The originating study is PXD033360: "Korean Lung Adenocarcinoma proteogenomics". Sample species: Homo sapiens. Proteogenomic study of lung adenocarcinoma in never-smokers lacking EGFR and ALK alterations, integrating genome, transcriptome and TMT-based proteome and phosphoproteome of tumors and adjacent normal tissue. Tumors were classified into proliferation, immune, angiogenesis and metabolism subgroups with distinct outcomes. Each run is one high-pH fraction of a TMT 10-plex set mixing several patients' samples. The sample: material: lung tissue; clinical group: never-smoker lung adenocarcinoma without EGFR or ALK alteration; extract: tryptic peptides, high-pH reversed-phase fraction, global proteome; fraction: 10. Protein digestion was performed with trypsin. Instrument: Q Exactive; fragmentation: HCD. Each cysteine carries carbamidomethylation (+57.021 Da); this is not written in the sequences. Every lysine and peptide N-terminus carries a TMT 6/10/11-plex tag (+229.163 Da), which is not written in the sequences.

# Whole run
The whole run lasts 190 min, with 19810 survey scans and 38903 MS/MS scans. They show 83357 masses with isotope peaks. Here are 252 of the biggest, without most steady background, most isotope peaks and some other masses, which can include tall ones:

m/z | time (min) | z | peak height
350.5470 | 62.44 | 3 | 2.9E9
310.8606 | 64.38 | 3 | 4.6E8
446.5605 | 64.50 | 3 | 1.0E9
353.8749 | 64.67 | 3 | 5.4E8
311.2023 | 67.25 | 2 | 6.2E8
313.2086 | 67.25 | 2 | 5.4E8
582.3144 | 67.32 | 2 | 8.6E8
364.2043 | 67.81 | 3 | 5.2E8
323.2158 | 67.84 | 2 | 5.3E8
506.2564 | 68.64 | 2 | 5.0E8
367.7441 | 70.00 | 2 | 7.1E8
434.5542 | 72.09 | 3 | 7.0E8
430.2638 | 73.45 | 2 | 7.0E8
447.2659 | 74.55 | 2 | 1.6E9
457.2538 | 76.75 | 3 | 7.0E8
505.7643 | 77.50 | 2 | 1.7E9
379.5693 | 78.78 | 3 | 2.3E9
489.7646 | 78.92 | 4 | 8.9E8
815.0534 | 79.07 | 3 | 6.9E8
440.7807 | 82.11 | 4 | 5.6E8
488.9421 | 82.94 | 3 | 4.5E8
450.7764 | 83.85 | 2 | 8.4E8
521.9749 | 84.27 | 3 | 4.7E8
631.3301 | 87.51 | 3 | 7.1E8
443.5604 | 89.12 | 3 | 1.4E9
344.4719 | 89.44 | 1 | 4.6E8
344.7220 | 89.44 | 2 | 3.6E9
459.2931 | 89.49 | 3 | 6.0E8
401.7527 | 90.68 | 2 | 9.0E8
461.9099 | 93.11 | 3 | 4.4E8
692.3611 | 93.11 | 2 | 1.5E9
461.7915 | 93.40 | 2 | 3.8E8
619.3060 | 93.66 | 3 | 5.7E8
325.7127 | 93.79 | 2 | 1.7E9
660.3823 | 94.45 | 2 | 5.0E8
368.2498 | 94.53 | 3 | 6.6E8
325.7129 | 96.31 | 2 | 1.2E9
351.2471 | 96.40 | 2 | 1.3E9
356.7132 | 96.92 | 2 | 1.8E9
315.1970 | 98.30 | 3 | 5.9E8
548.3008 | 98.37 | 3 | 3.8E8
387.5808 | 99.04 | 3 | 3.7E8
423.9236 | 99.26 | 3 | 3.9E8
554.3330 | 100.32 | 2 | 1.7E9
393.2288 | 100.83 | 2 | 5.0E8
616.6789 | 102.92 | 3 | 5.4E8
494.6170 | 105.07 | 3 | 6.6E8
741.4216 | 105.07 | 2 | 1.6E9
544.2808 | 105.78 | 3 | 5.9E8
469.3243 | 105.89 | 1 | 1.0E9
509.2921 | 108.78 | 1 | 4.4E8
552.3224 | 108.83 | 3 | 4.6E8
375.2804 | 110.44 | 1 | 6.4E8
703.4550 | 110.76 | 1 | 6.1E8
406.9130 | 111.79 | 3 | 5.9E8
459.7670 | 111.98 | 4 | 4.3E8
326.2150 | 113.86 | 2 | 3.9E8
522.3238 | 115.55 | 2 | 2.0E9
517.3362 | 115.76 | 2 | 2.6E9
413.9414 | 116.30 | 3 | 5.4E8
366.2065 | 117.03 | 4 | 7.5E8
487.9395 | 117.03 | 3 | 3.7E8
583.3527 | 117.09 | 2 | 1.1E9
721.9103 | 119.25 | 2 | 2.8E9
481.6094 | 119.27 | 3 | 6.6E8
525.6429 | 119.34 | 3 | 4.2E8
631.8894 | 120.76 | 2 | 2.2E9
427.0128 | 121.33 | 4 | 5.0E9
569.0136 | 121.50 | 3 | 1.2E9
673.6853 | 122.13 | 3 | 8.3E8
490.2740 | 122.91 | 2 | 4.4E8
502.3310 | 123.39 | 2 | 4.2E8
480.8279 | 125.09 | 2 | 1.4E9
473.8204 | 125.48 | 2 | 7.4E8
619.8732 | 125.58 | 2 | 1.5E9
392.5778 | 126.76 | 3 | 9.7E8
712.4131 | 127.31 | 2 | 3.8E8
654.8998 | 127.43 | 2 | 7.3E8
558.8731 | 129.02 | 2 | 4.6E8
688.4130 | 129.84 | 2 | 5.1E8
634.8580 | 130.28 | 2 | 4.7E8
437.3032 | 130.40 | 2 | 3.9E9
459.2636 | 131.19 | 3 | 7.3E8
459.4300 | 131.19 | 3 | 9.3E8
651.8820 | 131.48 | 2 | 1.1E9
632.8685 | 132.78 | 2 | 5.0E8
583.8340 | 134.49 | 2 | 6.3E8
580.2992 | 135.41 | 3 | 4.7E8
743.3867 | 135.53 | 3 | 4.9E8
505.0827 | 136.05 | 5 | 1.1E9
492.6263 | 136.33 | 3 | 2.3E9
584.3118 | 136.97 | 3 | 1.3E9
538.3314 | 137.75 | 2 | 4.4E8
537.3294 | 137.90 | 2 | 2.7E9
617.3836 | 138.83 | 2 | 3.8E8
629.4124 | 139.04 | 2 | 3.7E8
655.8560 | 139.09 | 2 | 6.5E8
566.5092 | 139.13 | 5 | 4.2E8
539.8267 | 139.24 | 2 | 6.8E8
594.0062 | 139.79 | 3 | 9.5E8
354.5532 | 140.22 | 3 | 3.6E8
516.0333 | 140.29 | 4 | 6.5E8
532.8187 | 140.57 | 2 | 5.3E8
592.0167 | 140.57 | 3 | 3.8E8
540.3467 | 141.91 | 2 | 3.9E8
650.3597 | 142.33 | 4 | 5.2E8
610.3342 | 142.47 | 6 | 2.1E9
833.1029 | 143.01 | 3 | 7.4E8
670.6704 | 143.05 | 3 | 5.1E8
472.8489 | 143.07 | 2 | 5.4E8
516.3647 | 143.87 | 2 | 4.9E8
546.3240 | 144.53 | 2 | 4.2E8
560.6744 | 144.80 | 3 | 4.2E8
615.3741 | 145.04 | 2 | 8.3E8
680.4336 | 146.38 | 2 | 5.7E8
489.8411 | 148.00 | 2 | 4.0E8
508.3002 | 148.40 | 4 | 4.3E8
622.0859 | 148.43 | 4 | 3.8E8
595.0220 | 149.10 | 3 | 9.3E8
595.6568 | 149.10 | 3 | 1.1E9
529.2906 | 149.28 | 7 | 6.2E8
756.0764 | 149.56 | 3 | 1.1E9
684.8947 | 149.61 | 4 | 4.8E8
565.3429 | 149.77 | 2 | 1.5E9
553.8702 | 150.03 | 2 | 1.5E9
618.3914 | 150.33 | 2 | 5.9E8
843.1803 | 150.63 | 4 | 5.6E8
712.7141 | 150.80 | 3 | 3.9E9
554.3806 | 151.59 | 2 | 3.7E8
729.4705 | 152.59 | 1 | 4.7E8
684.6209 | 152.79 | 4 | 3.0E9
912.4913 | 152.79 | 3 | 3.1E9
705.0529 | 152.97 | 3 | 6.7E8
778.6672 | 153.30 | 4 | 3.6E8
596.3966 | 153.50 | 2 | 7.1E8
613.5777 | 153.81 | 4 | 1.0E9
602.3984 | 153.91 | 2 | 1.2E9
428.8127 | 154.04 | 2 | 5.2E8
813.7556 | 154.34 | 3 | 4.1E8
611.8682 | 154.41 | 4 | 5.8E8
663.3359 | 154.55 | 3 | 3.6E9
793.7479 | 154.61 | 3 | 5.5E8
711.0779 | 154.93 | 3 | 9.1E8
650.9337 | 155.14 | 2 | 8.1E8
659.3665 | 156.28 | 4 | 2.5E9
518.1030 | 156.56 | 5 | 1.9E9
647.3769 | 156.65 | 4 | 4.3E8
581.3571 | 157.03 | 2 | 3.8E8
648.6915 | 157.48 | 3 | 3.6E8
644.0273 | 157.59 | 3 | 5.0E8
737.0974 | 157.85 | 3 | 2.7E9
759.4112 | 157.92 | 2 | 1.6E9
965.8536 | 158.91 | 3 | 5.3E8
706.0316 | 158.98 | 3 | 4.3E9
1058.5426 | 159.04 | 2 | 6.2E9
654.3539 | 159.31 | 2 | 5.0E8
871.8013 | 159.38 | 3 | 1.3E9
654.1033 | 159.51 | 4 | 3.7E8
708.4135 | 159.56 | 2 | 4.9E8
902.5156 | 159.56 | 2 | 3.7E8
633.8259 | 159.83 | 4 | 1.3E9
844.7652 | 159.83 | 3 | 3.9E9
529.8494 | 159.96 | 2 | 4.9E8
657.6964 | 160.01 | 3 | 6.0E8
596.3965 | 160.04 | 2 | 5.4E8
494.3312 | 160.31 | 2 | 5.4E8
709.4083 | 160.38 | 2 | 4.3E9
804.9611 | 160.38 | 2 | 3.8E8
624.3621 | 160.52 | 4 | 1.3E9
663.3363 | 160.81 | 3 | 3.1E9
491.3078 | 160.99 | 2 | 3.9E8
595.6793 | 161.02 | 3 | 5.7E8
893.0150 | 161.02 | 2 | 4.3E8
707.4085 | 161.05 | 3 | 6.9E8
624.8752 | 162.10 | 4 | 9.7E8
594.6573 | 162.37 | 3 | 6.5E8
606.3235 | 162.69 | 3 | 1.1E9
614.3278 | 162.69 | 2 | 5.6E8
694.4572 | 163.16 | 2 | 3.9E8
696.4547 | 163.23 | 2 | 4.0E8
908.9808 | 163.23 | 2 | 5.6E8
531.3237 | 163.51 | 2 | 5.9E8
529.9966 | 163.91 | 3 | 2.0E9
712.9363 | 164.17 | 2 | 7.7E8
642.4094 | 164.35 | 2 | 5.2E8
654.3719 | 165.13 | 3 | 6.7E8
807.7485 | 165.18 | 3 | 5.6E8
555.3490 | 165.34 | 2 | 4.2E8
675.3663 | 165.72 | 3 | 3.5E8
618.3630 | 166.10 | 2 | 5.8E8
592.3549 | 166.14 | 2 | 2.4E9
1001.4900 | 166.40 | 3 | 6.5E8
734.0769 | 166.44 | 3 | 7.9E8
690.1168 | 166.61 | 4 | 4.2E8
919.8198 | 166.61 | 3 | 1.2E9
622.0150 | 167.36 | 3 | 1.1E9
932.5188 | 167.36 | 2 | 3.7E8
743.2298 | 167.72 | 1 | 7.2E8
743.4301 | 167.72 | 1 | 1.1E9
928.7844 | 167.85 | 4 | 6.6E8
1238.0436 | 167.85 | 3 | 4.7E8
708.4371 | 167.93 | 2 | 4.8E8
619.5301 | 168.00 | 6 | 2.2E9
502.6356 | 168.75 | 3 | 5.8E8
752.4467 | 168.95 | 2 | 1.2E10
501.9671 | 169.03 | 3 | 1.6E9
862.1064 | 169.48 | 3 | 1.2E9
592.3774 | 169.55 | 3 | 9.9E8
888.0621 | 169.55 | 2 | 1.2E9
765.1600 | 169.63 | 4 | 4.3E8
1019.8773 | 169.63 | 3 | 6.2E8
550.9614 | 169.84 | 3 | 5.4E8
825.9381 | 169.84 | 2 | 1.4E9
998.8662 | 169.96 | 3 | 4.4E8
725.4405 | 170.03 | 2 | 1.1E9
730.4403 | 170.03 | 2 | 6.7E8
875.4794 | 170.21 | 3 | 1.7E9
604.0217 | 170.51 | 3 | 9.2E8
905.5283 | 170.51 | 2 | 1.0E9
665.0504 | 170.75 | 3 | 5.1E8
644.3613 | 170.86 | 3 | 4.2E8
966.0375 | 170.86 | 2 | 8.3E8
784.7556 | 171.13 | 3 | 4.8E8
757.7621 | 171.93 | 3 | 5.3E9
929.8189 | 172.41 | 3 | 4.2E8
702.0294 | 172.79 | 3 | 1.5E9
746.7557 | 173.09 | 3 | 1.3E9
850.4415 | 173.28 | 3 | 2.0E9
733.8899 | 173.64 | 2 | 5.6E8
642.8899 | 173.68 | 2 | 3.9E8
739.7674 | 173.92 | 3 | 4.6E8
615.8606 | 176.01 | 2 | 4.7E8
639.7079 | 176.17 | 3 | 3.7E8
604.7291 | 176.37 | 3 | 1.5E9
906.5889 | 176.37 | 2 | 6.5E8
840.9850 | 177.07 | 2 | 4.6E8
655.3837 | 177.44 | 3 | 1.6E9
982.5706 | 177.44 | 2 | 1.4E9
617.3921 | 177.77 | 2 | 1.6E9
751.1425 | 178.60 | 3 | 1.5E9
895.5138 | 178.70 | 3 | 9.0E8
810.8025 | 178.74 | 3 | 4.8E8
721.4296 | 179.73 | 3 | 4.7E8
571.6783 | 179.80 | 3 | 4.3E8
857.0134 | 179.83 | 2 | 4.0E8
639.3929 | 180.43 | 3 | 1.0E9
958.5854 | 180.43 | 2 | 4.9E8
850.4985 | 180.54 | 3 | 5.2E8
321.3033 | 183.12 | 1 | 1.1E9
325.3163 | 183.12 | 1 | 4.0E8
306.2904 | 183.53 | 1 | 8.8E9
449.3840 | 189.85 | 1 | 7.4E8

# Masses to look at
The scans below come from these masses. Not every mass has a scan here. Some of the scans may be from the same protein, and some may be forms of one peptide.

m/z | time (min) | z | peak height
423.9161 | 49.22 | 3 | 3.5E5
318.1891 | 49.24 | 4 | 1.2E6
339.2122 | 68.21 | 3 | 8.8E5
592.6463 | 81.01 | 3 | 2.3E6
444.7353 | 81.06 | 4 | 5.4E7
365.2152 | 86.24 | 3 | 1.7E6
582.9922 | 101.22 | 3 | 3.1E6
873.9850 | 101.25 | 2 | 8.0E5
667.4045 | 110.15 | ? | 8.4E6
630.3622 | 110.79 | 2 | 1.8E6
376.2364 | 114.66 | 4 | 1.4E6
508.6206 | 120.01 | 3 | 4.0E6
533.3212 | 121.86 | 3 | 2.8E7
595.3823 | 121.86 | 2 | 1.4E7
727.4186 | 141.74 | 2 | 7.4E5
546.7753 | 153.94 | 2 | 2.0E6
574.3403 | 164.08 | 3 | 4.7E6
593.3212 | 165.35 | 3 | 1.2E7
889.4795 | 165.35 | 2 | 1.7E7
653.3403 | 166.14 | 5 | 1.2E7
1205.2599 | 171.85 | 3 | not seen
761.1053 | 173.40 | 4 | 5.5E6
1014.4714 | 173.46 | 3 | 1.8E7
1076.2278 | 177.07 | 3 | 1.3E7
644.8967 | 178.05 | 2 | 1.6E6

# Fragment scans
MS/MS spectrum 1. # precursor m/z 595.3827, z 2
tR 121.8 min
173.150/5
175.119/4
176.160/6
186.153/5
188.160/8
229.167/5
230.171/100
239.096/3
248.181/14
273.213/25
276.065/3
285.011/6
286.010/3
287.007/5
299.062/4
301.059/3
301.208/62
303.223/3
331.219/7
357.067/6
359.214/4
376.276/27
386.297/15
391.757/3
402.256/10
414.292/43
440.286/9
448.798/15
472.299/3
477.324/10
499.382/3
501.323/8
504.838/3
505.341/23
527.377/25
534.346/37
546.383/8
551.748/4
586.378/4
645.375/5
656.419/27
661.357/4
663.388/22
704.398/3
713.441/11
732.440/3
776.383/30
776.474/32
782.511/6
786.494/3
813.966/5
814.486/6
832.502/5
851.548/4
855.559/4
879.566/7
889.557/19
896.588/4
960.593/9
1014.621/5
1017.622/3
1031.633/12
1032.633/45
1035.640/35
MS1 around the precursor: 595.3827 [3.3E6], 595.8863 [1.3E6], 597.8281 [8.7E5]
Candidate: AILEGTK
Match confidence: high
Source protein: Phospholipase B-like 1 (PLBD1, Q6P4A8)
Fragment annotation: 230.171: cleaved tag | 273.213: a(1) | 301.208: b(1) | 376.276: y(1) | 386.297: a(2) | 414.292: b(2) | 477.324: y(2) | 499.382: a(3) | 527.377: b(3) | 534.346: y(3) | 586.378: prec-H2O 2+ | 645.375: y(4)-H2O | 656.419: b(4) | 663.388: y(4) | 713.441: b(5) | 776.474: y(5) | 786.494: a(6) | 814.486: b(6) | 889.557: y(6)

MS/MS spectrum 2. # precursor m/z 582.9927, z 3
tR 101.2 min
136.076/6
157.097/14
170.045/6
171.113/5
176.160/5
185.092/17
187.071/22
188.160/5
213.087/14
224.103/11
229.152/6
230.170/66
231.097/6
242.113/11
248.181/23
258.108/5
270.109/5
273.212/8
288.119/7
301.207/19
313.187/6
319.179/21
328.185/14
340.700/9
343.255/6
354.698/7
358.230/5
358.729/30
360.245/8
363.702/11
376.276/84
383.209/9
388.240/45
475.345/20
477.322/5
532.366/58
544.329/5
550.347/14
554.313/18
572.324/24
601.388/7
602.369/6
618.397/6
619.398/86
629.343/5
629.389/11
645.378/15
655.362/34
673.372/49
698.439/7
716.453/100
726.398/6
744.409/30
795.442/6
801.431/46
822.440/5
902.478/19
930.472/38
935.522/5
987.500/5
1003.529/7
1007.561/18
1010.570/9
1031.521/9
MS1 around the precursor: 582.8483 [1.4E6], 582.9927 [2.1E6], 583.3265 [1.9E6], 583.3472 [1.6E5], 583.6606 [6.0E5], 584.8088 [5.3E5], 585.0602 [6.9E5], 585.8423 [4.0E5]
Candidate: ASPSTAGETPSGVK
Match confidence: high
Source protein: Isoform 2 of Translation initiation factor eIF2B subunit delta (EIF2B4, Q9UI10-2) (or a close relative)
Fragment annotation: 157.097: internal GV | 185.092: internal SP | 187.071: internal GE | 213.087: internal ET-H2O | 224.103: internal PSG-H2O | 230.170: cleaved tag | 231.097: internal ET | 242.113: internal PSG | 258.108: internal AGE | 270.109: internal GET-H2O | 273.212: a(1) | 288.119: internal GET | 301.207: b(1) | 358.729: y(5) 2+ | 360.245: a(2) | 376.276: y(1) | 388.240: b(2) | 475.345: y(2) | 532.366: y(3) | 544.329: a(4) | 554.313: b(4)-H2O | 572.324: b(4) | 601.388: y(4)-H2O | 602.369: y(4)-NH3 | 619.398: y(4) | 645.378: a(5) | 655.362: b(5)-H2O | 673.372: b(5) | 698.439: y(5)-H2O | 716.453: y(5) | 726.398: b(6)-H2O | 744.409: b(6) | 801.431: b(7) | 902.478: a(8) | 930.472: b(8) | 1003.529: a(9) | 1031.521: b(9)

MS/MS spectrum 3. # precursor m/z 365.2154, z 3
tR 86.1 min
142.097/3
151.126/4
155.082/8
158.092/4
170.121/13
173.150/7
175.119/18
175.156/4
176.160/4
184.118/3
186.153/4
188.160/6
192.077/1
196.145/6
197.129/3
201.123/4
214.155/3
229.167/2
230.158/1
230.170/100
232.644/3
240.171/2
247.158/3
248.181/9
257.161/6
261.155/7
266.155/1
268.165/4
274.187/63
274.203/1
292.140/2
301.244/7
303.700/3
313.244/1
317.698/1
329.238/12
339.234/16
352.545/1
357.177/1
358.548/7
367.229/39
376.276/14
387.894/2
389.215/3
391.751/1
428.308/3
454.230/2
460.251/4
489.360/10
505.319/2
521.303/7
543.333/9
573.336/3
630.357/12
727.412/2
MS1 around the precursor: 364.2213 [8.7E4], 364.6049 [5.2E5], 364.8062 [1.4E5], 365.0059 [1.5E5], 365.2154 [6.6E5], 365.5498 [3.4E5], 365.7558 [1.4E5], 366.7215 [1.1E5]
Candidate: HPGLADVR
Match confidence: high
Source protein: Molybdopterin synthase sulfur carrier subunit (MOCS2, O96033)
Fragment annotation: 155.082: internal PG | 158.092: y(1)-NH3 | 175.119: y(1) | 184.118: b(1) 2+ | 230.170: cleaved tag | 232.644: b(2) 2+ | 257.161: y(2)-NH3 | 261.155: b(3) 2+ | 268.165: internal PGL | 274.187: y(2) | 317.698: b(4) 2+ | 339.234: a(1) | 357.177: internal GLAD | 367.229: b(1) | 389.215: y(3) | 454.230: internal PGLAD | 460.251: y(4) | 521.303: b(3) | 573.336: y(5) | 630.357: y(6) | 727.412: y(7)

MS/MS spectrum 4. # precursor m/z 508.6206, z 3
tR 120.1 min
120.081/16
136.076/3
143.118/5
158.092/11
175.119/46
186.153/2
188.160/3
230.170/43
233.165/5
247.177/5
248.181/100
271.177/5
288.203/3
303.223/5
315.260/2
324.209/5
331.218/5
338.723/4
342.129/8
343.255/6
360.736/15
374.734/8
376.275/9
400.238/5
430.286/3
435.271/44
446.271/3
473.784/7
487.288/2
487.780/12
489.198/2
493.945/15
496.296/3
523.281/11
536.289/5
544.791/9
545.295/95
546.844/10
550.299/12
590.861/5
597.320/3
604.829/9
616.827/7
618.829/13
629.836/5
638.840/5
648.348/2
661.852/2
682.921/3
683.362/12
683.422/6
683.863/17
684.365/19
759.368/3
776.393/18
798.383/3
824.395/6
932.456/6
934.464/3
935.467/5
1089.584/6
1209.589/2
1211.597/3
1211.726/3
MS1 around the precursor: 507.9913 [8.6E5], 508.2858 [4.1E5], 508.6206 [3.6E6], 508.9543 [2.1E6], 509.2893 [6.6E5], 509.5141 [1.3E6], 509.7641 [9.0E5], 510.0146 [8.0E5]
Candidate: AQEM(+15.99)ATLVFIR
Match confidence: very low
Source protein: Testis-expressed protein 13D (TEX13D, A0A0J9YY54), if the peptide is right
Fragment annotation: 120.081: Imm-F | 158.092: y(1)-NH3 | 175.119: y(1) | 230.170: cleaved tag | 271.177: y(2)-NH3 | 288.203: y(2) | 435.271: y(3) | 487.288: prec-CH4SO 3+ | 1089.584: b(8)

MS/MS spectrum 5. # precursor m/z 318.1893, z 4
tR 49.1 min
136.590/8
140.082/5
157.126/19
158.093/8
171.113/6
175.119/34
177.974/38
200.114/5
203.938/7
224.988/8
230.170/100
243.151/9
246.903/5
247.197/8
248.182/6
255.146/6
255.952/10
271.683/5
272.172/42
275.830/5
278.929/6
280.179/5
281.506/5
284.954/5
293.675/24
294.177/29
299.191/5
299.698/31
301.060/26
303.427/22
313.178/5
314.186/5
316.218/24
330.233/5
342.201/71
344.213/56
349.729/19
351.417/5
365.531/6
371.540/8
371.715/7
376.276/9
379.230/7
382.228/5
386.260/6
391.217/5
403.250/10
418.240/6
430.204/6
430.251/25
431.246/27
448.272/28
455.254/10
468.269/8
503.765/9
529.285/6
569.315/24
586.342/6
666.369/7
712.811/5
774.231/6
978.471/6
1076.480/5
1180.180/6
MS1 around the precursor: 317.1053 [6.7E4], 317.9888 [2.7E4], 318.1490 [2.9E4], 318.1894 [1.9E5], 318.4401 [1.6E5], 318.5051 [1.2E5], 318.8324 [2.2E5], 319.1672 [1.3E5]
Candidate: NSRPTGRPR
Match confidence: high
Source protein: Serine/arginine-rich splicing factor 10 (SRSF10, O75494)
Fragment annotation: 136.590: y(2) 2+ | 158.093: y(1)-NH3 | 175.119: y(1) | 230.170: cleaved tag | 243.151: y(4) 2+ | 255.146: y(2)-NH3 | 272.172: y(2) | 293.675: y(5) 2+ | 294.177: b(3) 2+ | 316.218: a(1) | 342.201: y(6) 2+ | 344.213: b(1) | 403.250: a(2) | 431.246: b(2) | 455.254: y(8)-NH3 2+ | 468.269: y(4)-NH3 | 569.315: y(5)-NH3 | 586.342: y(5) | 666.369: y(6)-NH3

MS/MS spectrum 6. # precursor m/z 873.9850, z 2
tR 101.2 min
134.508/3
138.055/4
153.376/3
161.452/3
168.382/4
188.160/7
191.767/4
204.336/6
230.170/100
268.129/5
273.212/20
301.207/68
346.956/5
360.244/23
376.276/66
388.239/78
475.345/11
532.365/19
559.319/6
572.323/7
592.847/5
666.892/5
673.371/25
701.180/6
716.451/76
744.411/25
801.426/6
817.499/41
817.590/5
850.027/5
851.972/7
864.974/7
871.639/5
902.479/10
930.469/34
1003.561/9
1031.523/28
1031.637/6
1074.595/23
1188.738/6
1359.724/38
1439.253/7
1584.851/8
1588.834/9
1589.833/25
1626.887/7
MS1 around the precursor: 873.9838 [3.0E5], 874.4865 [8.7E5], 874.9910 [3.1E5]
The same neutral mass as scan 2, in a different charge state and at about the same time. Shared peaks include scan 2's b(6), b(7), b(8), b(9), y(1), y(2), y(3) and y(5).
Candidate: ASPSTAGETPSGVK
Match confidence: high
Source protein: Isoform 2 of Translation initiation factor eIF2B subunit delta (EIF2B4, Q9UI10-2) (or a close relative)
Fragment annotation: 230.170: cleaved tag | 273.212: a(1) | 301.207: b(1) | 360.244: a(2) | 376.276: y(1) | 388.239: b(2) | 475.345: y(2) | 532.365: y(3) | 572.323: b(4) | 673.371: b(5) | 716.451: y(5) | 744.411: b(6) | 801.426: b(7) | 817.499: y(6) | 864.974: prec-H2O 2+ | 902.479: a(8) | 930.469: b(8) | 1003.561: y(8) | 1031.523: b(9) | 1074.595: y(9) | 1359.724: y(12)

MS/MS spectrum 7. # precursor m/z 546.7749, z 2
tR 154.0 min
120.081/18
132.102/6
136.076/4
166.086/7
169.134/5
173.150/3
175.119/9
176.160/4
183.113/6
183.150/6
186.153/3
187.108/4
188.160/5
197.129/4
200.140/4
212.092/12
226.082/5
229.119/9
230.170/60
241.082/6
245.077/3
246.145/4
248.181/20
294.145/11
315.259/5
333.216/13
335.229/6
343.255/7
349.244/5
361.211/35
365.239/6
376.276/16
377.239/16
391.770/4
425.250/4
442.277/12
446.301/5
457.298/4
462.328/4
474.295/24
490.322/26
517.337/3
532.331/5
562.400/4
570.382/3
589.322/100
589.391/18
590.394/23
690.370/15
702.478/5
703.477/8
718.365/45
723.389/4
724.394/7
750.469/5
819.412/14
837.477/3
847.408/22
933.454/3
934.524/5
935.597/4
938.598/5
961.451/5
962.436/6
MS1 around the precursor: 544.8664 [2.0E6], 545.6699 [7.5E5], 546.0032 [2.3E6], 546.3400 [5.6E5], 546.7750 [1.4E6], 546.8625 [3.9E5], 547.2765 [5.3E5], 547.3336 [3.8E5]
Candidate: MLDEENI
Match confidence: medium
Source protein: Tumor necrosis factor alpha-induced protein 8 (TNFAIP8, O95379), if the peptide is right
Fragment annotation: 132.102: y(1) | 229.119: y(2)-NH3 | 230.170: cleaved tag | 246.145: y(2) | 333.216: a(1) | 361.211: b(1) | 446.301: a(2) | 474.295: b(2) | 589.322: b(3) | 690.370: a(4) | 718.365: b(4) | 819.412: a(5) | 847.408: b(5) | 933.454: a(6) | 961.451: b(6)
Probably co-isolated: FLVIPLGSHPVAR, charge 3, m/z 545.67; its peaks: 175.119: y(1) | 442.277: y(4) | 490.322: b(2) | 589.391: b(3) | 702.478: b(4) | 723.389: y(7)

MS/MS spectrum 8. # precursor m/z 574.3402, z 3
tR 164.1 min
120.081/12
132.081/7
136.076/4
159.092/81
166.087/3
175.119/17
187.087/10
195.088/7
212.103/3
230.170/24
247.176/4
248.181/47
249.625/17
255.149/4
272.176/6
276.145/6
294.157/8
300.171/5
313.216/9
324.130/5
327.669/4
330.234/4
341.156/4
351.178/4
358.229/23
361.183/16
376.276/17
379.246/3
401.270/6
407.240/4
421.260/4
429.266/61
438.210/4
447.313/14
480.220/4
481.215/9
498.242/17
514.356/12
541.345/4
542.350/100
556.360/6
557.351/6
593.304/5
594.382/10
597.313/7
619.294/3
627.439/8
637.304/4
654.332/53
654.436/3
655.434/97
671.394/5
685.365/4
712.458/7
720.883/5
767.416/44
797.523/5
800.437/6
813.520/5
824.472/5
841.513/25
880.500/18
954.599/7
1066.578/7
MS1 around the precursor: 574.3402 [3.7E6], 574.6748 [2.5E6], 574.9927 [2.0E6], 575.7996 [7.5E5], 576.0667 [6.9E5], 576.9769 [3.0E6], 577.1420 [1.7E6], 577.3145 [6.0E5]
Candidate: QALIWLLGVHGER
Match confidence: high
Source protein: AP-4 complex subunit beta-1 (AP4B1, Q9Y6B7)
Fragment annotation: 159.092: Imm-W | 175.119: y(1) | 195.088: internal HG | 230.170: cleaved tag | 249.625: y(4) 2+ | 272.176: internal IW-CO | 294.157: internal GVH | 300.171: internal IW | 324.130: internal HGE | 327.669: y(6) 2+ | 330.234: a(1) | 351.178: internal GVHG | 358.229: b(1) | 361.183: y(3) | 401.270: a(2) | 407.240: internal LGVH | 429.266: b(2) | 481.215: y(4)-NH3 | 498.242: y(4) | 514.356: a(3) | 542.350: b(3) | 597.313: y(5) | 627.439: a(4) | 637.304: y(6)-NH3 | 654.332: y(6) | 655.434: b(4) | 767.416: y(7) | 813.520: a(5) | 841.513: b(5) | 880.500: y(8) | 954.599: b(6) | 1066.578: y(9)

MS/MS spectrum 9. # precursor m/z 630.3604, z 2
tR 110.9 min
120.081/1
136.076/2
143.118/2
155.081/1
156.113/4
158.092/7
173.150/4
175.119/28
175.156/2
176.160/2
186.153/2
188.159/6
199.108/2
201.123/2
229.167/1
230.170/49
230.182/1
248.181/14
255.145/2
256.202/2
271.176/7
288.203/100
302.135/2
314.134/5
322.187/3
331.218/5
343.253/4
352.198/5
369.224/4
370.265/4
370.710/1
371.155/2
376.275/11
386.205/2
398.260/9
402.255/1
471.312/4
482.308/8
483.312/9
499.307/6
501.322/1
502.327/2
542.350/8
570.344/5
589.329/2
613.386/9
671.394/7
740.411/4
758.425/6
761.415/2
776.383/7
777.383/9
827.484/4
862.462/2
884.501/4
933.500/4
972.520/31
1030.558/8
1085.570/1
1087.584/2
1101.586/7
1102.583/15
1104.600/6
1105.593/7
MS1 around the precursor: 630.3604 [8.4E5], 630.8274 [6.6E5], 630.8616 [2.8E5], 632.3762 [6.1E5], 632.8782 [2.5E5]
Candidate: PATATSVDLR
Match confidence: high
Source protein: T-complex protein 1 subunit delta (CCT4, P50991)
Fragment annotation: 158.092: y(1)-NH3 | 175.119: y(1) | 230.170: cleaved tag | 271.176: y(2)-NH3 | 288.203: y(2) | 302.135: internal SVD | 370.265: a(2) | 386.205: y(3)-NH3 | 398.260: b(2) | 471.312: a(3) | 499.307: b(3) | 542.350: a(4) | 570.344: b(4) | 589.329: y(5) | 671.394: b(5) | 740.411: b(6)-H2O | 758.425: b(6) | 761.415: y(7) | 862.462: y(8) | 933.500: y(9) | 972.520: b(8)

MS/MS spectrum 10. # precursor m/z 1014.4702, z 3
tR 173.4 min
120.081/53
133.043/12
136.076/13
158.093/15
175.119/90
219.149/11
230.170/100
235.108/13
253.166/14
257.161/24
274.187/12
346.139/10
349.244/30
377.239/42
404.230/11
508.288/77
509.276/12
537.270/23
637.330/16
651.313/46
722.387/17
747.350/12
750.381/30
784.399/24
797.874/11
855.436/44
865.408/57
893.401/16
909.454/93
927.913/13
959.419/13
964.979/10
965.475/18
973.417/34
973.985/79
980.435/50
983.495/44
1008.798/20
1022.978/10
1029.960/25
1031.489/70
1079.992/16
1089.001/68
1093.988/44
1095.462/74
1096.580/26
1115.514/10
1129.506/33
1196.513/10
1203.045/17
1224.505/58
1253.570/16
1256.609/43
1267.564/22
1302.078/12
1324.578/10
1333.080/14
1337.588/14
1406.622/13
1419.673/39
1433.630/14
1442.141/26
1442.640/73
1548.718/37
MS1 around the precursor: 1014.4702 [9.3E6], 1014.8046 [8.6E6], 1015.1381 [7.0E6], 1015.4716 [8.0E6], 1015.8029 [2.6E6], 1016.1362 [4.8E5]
Candidate: FCNVDDDELREYCIQAFESFVR
Match confidence: high
Source protein: Cullin-associated NEDD8-dissociated protein 1 (CAND1, Q86VP6)
Fragment annotation: 120.081: Imm-F | 133.043: Imm-C(cam) | 136.076: Imm-Y | 158.093: y(1)-NH3 | 175.119: y(1) | 230.170: cleaved tag | 235.108: internal SF | 257.161: y(2)-NH3 | 274.187: y(2) | 349.244: a(1) | 377.239: b(1) | 404.230: y(3)-NH3 | 508.288: y(4) | 509.276: a(2) | 537.270: b(2) | 637.330: y(5) | 651.313: b(3) | 722.387: a(4) | 747.350: b(10) 2+ | 750.381: b(4) | 784.399: y(6) | 855.436: y(7) | 865.408: b(5) | 893.401: b(12) 2+ | 909.454: y(14) 2+ | 964.979: y(15)-H2O 2+ | 965.475: y(15)-H2O 2+ M+1 | 973.417: b(13) 2+ | 973.985: y(15) 2+ | 980.435: b(6) | 983.495: y(8) | 1008.798: prec-NH3 3+ | 1022.978: y(16)-NH3 2+ | 1029.960: b(14) 2+ | 1031.489: y(16) 2+ | 1079.992: y(17)-H2O 2+ | 1089.001: y(17) 2+ | 1093.988: b(15) 2+ | 1095.462: b(7) | 1096.580: y(9) | 1129.506: b(16) 2+ | 1196.513: a(8) | 1203.045: b(17) 2+ | 1224.505: b(8) | 1256.609: y(10) | 1267.564: b(18) 2+ | 1302.078: b(19)-H2O 2+ | 1324.578: y(21)-NH3 2+ | 1333.080: y(21) 2+ | 1337.588: b(9) | 1419.673: y(11) | 1548.718: y(12)

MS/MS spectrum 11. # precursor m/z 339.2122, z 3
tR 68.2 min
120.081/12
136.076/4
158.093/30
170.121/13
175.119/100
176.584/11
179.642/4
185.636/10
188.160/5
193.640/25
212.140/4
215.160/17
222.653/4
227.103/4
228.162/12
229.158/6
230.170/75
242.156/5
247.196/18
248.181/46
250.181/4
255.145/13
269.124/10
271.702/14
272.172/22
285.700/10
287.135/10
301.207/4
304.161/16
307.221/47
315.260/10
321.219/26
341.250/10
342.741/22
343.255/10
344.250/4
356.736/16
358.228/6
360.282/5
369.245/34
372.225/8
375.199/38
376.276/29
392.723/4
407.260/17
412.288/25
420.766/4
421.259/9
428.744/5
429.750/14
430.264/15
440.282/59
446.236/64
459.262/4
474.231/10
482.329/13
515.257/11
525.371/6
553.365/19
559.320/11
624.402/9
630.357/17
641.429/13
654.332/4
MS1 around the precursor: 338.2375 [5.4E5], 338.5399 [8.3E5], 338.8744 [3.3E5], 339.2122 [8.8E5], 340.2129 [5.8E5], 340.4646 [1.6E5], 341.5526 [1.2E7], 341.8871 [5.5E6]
Candidate: RALAAER
Match confidence: high
Source protein: tRNA endonuclease ANKZF1 (ANKZF1, Q9H8Y5)
Fragment annotation: 158.093: y(1)-NH3 | 175.119: y(1) | 193.640: b(1) 2+ | 229.158: b(2) 2+ | 230.170: cleaved tag | 285.700: b(3) 2+ | 287.135: y(2)-NH3 | 304.161: y(2) | 321.219: b(4) 2+ | 356.736: b(5) 2+ | 375.199: y(3) | 421.259: b(6) 2+ | 440.282: b(2)-NH3 | 446.236: y(4) | 553.365: b(3)-NH3 | 559.320: y(5) | 624.402: b(4)-NH3 | 630.357: y(6) | 641.429: b(4)

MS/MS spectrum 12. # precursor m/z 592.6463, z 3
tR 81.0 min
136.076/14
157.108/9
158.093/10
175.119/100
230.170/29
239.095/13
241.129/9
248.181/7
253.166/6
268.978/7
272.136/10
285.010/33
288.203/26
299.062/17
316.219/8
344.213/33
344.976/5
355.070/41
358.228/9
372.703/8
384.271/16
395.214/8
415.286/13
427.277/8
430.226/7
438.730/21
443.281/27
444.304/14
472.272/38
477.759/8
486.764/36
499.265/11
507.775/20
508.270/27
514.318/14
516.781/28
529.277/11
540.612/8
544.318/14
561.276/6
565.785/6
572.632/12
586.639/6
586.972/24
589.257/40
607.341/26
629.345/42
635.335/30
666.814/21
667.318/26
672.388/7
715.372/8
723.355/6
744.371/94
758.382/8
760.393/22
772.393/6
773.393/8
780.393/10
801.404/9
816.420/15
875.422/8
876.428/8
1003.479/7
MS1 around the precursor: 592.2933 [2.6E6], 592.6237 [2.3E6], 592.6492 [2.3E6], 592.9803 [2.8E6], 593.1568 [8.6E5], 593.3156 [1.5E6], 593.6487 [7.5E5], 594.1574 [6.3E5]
Candidate: NVADDTRSEDLRR
Match confidence: high
Source protein: Serine/arginine-rich splicing factor 10 (SRSF10, O75494)
Fragment annotation: 157.108: y(1)-H2O | 158.093: y(1)-NH3 | 175.119: y(1) | 230.170: cleaved tag | 316.219: a(1) | 344.213: b(1) | 415.286: a(2) | 427.277: y(3)-NH3 | 443.281: b(2) | 444.304: y(3) | 507.775: y(8)-H2O 2+ | 508.270: y(8)-NH3 2+ | 514.318: b(3) | 516.781: y(8) 2+ | 565.785: y(9)-NH3 2+ | 586.639: prec-H2O 3+ | 586.972: prec-NH3 3+ | 629.345: b(4) | 666.814: b(10) 2+ | 667.318: b(10) 2+ M+1 | 723.355: b(11) 2+ | 744.371: b(5) | 758.382: y(6)-NH3 | 801.404: b(12) 2+
Probably co-isolated: QNYHQDSEAAINR, charge 3, m/z 592.29; its peaks: 472.272: b(2) | 544.318: y(5) | 635.335: b(3) | 760.393: y(7) | 772.393: b(4) | 875.422: y(8) | 1003.479: y(9)

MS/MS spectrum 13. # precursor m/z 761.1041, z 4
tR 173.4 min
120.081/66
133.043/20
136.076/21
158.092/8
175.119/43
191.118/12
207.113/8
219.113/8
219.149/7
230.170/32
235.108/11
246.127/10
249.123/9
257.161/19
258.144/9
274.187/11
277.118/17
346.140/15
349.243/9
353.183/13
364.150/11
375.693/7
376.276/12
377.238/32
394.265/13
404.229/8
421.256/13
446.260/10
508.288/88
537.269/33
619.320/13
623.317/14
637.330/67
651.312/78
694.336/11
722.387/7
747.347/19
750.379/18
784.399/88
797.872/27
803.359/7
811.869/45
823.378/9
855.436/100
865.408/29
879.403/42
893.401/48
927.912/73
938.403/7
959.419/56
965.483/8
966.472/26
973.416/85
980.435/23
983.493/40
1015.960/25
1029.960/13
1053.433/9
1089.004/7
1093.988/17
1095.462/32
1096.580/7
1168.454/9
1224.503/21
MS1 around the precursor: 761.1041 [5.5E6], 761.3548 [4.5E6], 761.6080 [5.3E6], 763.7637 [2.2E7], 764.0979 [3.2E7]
The same neutral mass as scan 10, at another charge and at about the same time. Shared peaks include that scan's y(2), y(4), y(5), y(6), y(7), y(8), y(9) and y(17) 2+.
Candidate: FCNVDDDELREYCIQAFESFVR
Match confidence: high
Source protein: Cullin-associated NEDD8-dissociated protein 1 (CAND1, Q86VP6)
Fragment annotation: 120.081: Imm-F | 133.043: Imm-C(cam) | 136.076: Imm-Y | 158.092: y(1)-NH3 | 175.119: y(1) | 191.118: internal AF-CO | 207.113: internal SF-CO | 219.113: internal AF | 230.170: cleaved tag | 235.108: internal SF | 249.123: internal FE-CO | 257.161: y(2)-NH3 | 274.187: y(2) | 277.118: internal FE | 346.140: internal FES-H2O | 349.243: a(1) | 364.150: internal FES | 377.238: b(1) | 404.229: y(3)-NH3 | 421.256: y(3) | 508.288: y(4) | 537.269: b(2) | 619.320: y(5)-H2O | 623.317: a(3) | 637.330: y(5) | 651.312: b(3) | 722.387: a(4) | 747.347: b(10) 2+ | 750.379: b(4) | 784.399: y(6) | 803.359: b(11)-NH3 2+ | 811.869: b(11) 2+ | 855.436: y(7) | 865.408: b(5) | 893.401: b(12) 2+ | 965.483: y(8)-H2O | 966.472: y(8)-NH3 | 973.416: b(13) 2+ | 980.435: b(6) | 983.493: y(8) | 1029.960: b(14) 2+ | 1089.004: y(17) 2+ | 1093.988: b(15) 2+ | 1095.462: b(7) | 1096.580: y(9) | 1224.503: b(8)

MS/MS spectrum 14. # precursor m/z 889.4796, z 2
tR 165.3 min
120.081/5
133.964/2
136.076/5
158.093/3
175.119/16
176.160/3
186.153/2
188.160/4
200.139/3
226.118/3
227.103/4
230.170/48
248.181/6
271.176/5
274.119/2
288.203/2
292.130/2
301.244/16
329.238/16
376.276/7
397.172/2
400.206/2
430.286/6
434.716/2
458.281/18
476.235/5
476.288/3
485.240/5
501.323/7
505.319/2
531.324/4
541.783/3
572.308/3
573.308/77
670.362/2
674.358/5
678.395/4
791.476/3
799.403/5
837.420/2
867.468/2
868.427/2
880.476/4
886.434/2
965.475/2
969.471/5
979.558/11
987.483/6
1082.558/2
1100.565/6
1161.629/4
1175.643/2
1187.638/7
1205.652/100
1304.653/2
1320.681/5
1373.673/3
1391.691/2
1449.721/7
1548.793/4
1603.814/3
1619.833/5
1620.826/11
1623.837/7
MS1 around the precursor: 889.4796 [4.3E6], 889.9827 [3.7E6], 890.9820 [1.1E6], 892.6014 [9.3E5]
Candidate: VEDPESTLFGSVIR
Match confidence: high
Source protein: Complement C1s subcomponent (C1S, P09871)
Fragment annotation: 120.081: Imm-F | 158.093: y(1)-NH3 | 175.119: y(1) | 227.103: internal PE | 230.170: cleaved tag | 271.176: y(2)-NH3 | 274.119: internal FGS-H2O | 288.203: y(2) | 292.130: internal FGS | 301.244: a(1) | 329.238: b(1) | 430.286: a(2) | 458.281: b(2) | 531.324: y(5) | 573.308: b(3) | 670.362: b(4) | 678.395: y(6) | 791.476: y(7) | 799.403: b(5) | 868.427: b(6)-H2O | 880.476: prec-H2O 2+ | 886.434: b(6) | 969.471: b(7)-H2O | 979.558: y(9) | 987.483: b(7) | 1082.558: b(8)-H2O | 1100.565: b(8) | 1187.638: y(11)-H2O | 1205.652: y(11) | 1304.653: b(10) | 1320.681: y(12) | 1373.673: b(11)-H2O | 1391.691: b(11) | 1449.721: y(13)

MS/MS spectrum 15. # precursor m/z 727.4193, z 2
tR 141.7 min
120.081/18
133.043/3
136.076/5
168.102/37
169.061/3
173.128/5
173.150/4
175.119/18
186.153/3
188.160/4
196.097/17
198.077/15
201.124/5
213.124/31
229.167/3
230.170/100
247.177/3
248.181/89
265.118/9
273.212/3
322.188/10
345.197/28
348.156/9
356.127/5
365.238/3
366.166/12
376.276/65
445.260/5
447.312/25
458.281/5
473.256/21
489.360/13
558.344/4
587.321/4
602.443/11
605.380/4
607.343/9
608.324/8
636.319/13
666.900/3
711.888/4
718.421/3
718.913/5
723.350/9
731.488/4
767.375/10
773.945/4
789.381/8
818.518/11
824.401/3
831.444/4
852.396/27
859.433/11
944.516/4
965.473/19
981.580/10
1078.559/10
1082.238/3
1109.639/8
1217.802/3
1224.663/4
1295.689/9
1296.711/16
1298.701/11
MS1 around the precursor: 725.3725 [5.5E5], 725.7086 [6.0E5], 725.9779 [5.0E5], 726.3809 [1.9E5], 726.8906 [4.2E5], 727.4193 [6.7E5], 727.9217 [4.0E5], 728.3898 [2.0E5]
Candidate: DQYSELLK
Match confidence: high
Source protein: Ecotropic viral integration site 5 protein homolog (EVI5, O60447)
Fragment annotation: 136.076: Imm-Y | 230.170: cleaved tag | 345.197: b(1) | 376.276: y(1) | 445.260: a(2) | 473.256: b(2) | 489.360: y(2) | 602.443: y(3) | 608.324: a(3) | 636.319: b(3) | 723.350: b(4) | 731.488: y(4) | 818.518: y(5) | 824.401: a(5) | 852.396: b(5) | 965.473: b(6) | 981.580: y(6) | 1078.559: b(7) | 1109.639: y(7)

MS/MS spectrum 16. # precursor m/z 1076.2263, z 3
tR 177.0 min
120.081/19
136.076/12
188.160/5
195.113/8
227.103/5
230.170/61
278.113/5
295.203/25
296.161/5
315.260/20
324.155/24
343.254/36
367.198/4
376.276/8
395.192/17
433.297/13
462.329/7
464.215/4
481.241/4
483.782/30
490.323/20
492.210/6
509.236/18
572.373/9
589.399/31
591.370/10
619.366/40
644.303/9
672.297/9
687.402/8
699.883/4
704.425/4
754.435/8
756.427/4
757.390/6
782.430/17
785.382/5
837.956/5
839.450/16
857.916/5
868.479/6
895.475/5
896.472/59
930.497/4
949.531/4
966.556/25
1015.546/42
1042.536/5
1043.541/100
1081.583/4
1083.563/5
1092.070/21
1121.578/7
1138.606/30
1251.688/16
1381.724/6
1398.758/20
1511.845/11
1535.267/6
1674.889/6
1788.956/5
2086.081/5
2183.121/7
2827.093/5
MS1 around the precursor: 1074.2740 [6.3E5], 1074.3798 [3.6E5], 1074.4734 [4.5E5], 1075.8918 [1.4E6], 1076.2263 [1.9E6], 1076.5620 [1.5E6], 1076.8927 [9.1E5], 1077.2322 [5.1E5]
Candidate: LFEYGGFPPEANYLFLGDYVDRGK isolated at M+1
Match confidence: high
Source protein: Serine/threonine-protein phosphatase PP1-beta catalytic subunit (PPP1CB, P62140)
Fragment annotation: 120.081: Imm-F | 136.076: Imm-Y | 195.113: internal PP | 227.103: internal PE | 230.170: cleaved tag | 278.113: internal NY | 295.203: y(3) 2+ | 315.260: a(1) | 324.155: internal PPE | 343.254: b(1) | 376.276: y(1) | 395.192: internal PPEA | 433.297: y(2) | 462.329: a(2) | 483.782: y(6) 2+ | 490.323: b(2) | 509.236: internal PPEAN | 572.373: y(3)-NH3 | 589.399: y(3) | 591.370: a(3) | 619.366: b(3) | 672.297: internal PPEANY | 687.402: y(4)-NH3 | 699.883: y(10) 2+ | 704.425: y(4) | 754.435: a(4) | 756.427: y(11) 2+ | 782.430: b(4) | 837.956: y(12) 2+ | 839.450: b(5) | 868.479: a(6) | 896.472: b(6) | 930.497: y(14) 2+ | 949.531: y(6)-NH3 | 966.556: y(6) | 1015.546: a(7) | 1043.541: b(7) | 1081.583: y(7) | 1083.563: y(17)-NH3 2+ | 1092.070: y(17) 2+ | 1121.578: y(8)-NH3 | 1138.606: y(8) | 1251.688: y(9) | 1381.724: y(10)-NH3 | 1398.758: y(10) | 1511.845: y(11) | 1788.956: y(13) | 2086.081: y(16) | 2183.121: y(17)

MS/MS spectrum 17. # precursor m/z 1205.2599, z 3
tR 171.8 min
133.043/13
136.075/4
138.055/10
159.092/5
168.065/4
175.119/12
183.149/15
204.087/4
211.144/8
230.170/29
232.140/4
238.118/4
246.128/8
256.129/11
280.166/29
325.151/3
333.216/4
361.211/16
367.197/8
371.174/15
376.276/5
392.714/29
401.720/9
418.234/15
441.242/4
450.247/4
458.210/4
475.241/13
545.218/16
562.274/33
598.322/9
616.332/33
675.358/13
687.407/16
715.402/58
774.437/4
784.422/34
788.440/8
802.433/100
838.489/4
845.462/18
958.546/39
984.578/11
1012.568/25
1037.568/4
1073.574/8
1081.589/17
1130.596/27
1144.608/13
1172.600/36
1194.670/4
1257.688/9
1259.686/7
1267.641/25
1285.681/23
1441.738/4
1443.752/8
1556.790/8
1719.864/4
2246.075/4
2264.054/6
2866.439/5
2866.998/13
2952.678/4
Candidate: MGPTVSPICLP(+15.99)GTSSDYNLMDGDLGLISGWGR isolated at M+2
Match confidence: medium
Not ruled out: MGPTVSPICLPGTSSDYNLM(+15.99)DGDLGLISGWGR isolated at M+2 (very low)
Positional isomers that this scan does not fully resolve.
Source protein: Complement C1s subcomponent (C1S, P09871)
Fragment annotation under the best match: 133.043: Imm-C(cam) | 136.075: Imm-Y | 159.092: Imm-W | 175.119: y(1) | 183.149: internal PI-CO | 211.144: internal PI | 230.170: cleaved tag | 232.140: y(2) | 238.118: internal GPT-H2O | 256.129: internal GPT | 333.216: a(1) | 361.211: b(1) | 371.174: internal PIC | 418.234: b(2) | 458.210: y(4)-NH3 | 475.241: y(4) | 562.274: y(5) | 598.322: b(4)-H2O | 616.332: b(4) | 675.358: y(6) | 687.407: a(5) | 715.402: b(5) | 774.437: a(6) | 784.422: b(6)-H2O | 788.440: y(7) | 802.433: b(6) | 845.462: y(8) | 958.546: y(9) | 984.578: a(8) | 1012.568: b(8) | 1073.574: y(10) | 1130.596: y(11) | 1144.608: a(9) | 1172.600: b(9) | 1257.688: a(10) | 1285.681: b(10) | 1556.790: b(13)

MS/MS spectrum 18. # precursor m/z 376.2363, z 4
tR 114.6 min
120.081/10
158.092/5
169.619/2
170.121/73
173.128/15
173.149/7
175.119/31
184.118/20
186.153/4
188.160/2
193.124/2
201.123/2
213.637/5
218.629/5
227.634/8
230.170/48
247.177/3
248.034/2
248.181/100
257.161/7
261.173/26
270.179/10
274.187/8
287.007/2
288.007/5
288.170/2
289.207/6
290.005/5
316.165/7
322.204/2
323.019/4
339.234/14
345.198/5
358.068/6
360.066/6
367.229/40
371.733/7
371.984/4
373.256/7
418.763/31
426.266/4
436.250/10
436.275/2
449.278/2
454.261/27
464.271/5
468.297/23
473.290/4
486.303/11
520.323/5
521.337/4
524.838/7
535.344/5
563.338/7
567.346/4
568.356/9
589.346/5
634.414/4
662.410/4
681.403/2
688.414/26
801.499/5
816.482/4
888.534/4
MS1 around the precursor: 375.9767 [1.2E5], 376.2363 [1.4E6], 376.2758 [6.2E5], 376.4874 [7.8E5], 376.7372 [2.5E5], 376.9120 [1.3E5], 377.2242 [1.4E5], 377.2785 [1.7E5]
Candidate: HSIDKSK
Match confidence: fairly high
Source protein: A-kinase anchor protein 11 (AKAP11, Q9UKA4)
Fragment annotation: 184.118: b(1) 2+ | 218.629: b(2)-H2O 2+ | 227.634: b(2) 2+ | 230.170: cleaved tag | 339.234: a(1) | 367.229: b(1) | 371.733: prec-H2O 4+ | 371.984: prec-NH3 4+ | 426.266: a(2) | 436.250: b(2)-H2O | 454.261: b(2) | 468.297: y(4) 2+ | 520.323: b(5) 2+ | 524.838: y(5) 2+ | 567.346: b(3) | 568.356: y(6) 2+

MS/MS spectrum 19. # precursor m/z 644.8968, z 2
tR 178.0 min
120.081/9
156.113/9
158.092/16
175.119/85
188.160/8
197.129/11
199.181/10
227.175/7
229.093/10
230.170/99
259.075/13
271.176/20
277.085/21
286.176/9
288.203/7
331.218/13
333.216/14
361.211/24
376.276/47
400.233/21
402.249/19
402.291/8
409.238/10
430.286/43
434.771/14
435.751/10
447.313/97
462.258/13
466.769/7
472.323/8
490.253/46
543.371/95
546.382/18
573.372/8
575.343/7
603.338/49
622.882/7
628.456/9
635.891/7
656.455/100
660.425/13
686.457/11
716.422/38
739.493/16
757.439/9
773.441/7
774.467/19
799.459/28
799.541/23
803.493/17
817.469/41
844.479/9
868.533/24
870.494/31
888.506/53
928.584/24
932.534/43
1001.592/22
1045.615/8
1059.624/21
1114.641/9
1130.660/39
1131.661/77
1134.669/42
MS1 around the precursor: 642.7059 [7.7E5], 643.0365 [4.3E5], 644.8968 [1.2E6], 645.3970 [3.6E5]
Candidate: MELLTALLR
Match confidence: high
Source protein: AP-4 complex subunit beta-1 (AP4B1, Q9Y6B7)
Fragment annotation: 158.092: y(1)-NH3 | 175.119: y(1) | 230.170: cleaved tag | 271.176: y(2)-NH3 | 286.176: internal LTA | 288.203: y(2) | 333.216: a(1) | 361.211: b(1) | 462.258: a(2) | 472.323: y(4) | 490.253: b(2) | 573.372: y(5) | 575.343: a(3) | 603.338: b(3) | 635.891: prec-H2O 2+ | 686.457: y(6) | 716.422: b(4) | 799.459: b(5)-H2O | 799.541: y(7) | 817.469: b(5) | 870.494: b(6)-H2O | 888.506: b(6) | 928.584: y(8) | 1001.592: b(7)

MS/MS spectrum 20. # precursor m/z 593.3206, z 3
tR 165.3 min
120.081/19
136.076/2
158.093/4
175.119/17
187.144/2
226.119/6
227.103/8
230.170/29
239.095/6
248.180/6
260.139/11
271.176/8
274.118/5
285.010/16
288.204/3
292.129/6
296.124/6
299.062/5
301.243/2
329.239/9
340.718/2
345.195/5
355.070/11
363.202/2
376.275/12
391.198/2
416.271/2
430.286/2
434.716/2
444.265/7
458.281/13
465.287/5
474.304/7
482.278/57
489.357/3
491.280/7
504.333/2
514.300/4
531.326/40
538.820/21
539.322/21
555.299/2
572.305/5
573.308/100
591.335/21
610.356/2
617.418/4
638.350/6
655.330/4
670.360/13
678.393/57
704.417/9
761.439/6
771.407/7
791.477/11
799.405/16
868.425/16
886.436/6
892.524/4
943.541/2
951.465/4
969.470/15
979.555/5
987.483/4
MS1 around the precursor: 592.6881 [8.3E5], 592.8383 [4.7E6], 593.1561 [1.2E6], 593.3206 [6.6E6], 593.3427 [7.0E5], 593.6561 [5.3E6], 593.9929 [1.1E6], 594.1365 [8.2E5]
The same neutral mass as scan 14, at another charge and at about the same time. Shared peaks include scan 14's b(6), b(7), y(1), y(2), y(5), y(6), y(7) and y(9).
Candidate: VEDPESTLFGSVIR
Match confidence: high
Source protein: Complement C1s subcomponent (C1S, P09871)
Fragment annotation: 120.081: Imm-F | 158.093: y(1)-NH3 | 175.119: y(1) | 227.103: internal PE | 230.170: cleaved tag | 271.176: y(2)-NH3 | 274.118: internal FGS-H2O | 288.204: y(2) | 292.129: internal FGS | 301.243: a(1) | 329.239: b(1) | 391.198: internal FGSV | 430.286: a(2) | 458.281: b(2) | 474.304: y(4) | 514.300: y(5)-NH3 | 531.326: y(5) | 555.299: b(3)-H2O | 573.308: b(3) | 670.360: b(4) | 678.393: y(6) | 771.407: a(5) | 791.477: y(7) | 799.405: b(5) | 868.425: b(6)-H2O | 886.436: b(6) | 892.524: y(8) | 969.470: b(7)-H2O | 979.555: y(9) | 987.483: b(7)

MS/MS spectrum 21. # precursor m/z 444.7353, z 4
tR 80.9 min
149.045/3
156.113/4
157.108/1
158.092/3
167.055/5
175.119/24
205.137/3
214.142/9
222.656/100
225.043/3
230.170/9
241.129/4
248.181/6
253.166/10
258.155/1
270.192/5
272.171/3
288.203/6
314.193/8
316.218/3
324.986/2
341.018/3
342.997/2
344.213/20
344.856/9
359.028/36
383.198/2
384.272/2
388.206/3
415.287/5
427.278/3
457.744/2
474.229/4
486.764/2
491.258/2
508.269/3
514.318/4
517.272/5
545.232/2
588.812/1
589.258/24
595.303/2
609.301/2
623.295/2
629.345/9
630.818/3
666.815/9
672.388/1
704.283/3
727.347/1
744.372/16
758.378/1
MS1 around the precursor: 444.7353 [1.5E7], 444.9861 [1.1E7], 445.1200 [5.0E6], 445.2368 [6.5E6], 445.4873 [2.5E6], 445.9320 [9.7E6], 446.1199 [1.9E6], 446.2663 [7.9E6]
The same neutral mass as scan 12, at another charge and at about the same time. Recurring here: scan 12's b(1), b(3), b(4), b(5), b(10) 2+ and y(1).
Candidate: NVADDTRSEDLRR
Match confidence: high
Source protein: Serine/arginine-rich splicing factor 10 (SRSF10, O75494)
Fragment annotation: 157.108: y(1)-H2O | 158.092: y(1)-NH3 | 175.119: y(1) | 214.142: y(3)-NH3 2+ | 222.656: y(3) 2+ | 230.170: cleaved tag | 258.155: internal TR | 270.192: internal LR | 314.193: y(2)-NH3 | 316.218: a(1) | 344.213: b(1) | 344.856: y(8) 3+ | 383.198: y(9) 3+ | 388.206: y(6) 2+ | 415.287: a(2) | 427.278: y(3)-NH3 | 457.744: y(7)-NH3 2+ | 474.229: internal TRSE | 508.269: y(8)-NH3 2+ | 514.318: b(3) | 609.301: b(9) 2+ | 623.295: y(10)-NH3 2+ | 629.345: b(4) | 666.815: b(10) 2+ | 727.347: b(5)-NH3 | 744.372: b(5) | 758.378: y(6)-NH3

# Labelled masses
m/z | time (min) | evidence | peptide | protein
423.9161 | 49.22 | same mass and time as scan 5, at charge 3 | NSRPTGRPR | SRSF10
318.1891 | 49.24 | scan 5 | NSRPTGRPR | SRSF10
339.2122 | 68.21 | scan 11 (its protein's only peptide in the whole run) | RALAAER | ANKZF1 (rests on one peptide)
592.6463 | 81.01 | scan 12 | NVADDTRSEDLRR | SRSF10
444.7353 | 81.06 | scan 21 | NVADDTRSEDLRR | SRSF10
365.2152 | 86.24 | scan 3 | HPGLADVR | MOCS2
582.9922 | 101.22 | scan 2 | ASPSTAGETPSGVK | EIF2B4 (or a close relative)
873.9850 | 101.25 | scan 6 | ASPSTAGETPSGVK | EIF2B4 (or a close relative)
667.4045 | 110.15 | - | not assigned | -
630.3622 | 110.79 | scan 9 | PATATSVDLR | CCT4
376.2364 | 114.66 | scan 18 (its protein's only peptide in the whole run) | HSIDKSK | AKAP11 (rests on one peptide)
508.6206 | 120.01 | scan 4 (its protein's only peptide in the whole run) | AQEM(+15.99)ATLVFIR (only a guess) | TEX13D, if the peptide is right (rests on one peptide)
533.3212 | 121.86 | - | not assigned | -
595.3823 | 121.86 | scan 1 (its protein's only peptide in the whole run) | AILEGTK | PLBD1 (rests on one peptide)
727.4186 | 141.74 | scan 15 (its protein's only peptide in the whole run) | DQYSELLK | EVI5 (rests on one peptide)
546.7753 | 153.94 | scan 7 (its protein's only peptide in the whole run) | MLDEENI (uncertain) | TNFAIP8, if the peptide is right (rests on one peptide)
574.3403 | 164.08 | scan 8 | QALIWLLGVHGER | AP4B1
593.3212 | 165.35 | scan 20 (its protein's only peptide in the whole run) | VEDPESTLFGSVIR | C1S (rests on one peptide)
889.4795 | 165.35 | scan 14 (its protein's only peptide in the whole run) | VEDPESTLFGSVIR | C1S (rests on one peptide)
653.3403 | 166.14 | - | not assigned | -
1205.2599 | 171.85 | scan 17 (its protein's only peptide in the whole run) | MGPTVSPICLP(+15.99)GTSSDYNLMDGDLGLISGWGR isolated at M+2 (site uncertain) | C1S (rests on one peptide)
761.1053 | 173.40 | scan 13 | FCNVDDDELREYCIQAFESFVR | CAND1
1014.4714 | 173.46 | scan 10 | FCNVDDDELREYCIQAFESFVR | CAND1
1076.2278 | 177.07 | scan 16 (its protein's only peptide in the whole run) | LFEYGGFPPEANYLFLGDYVDRGK isolated at M+1 | PPP1CB (rests on one peptide)
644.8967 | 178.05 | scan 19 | MELLTALLR | AP4B1

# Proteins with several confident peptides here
- Scans 5, 12 and 21: 2 peptides of Serine/arginine-rich splicing factor 10 (SRSF10, O75494). These scans cover residues 16-28 and 146-154 of its 262 residues.
- Scans 8 and 19: 2 peptides of AP-4 complex subunit beta-1 (AP4B1, Q9Y6B7). These scans cover residues 437-449 and 474-482 of its 739 residues.
- Scans 14, 17 and 20: 2 peptides of Complement C1s subcomponent (C1S, P09871). These scans cover residues 370-383 and 541-572 of its 688 residues.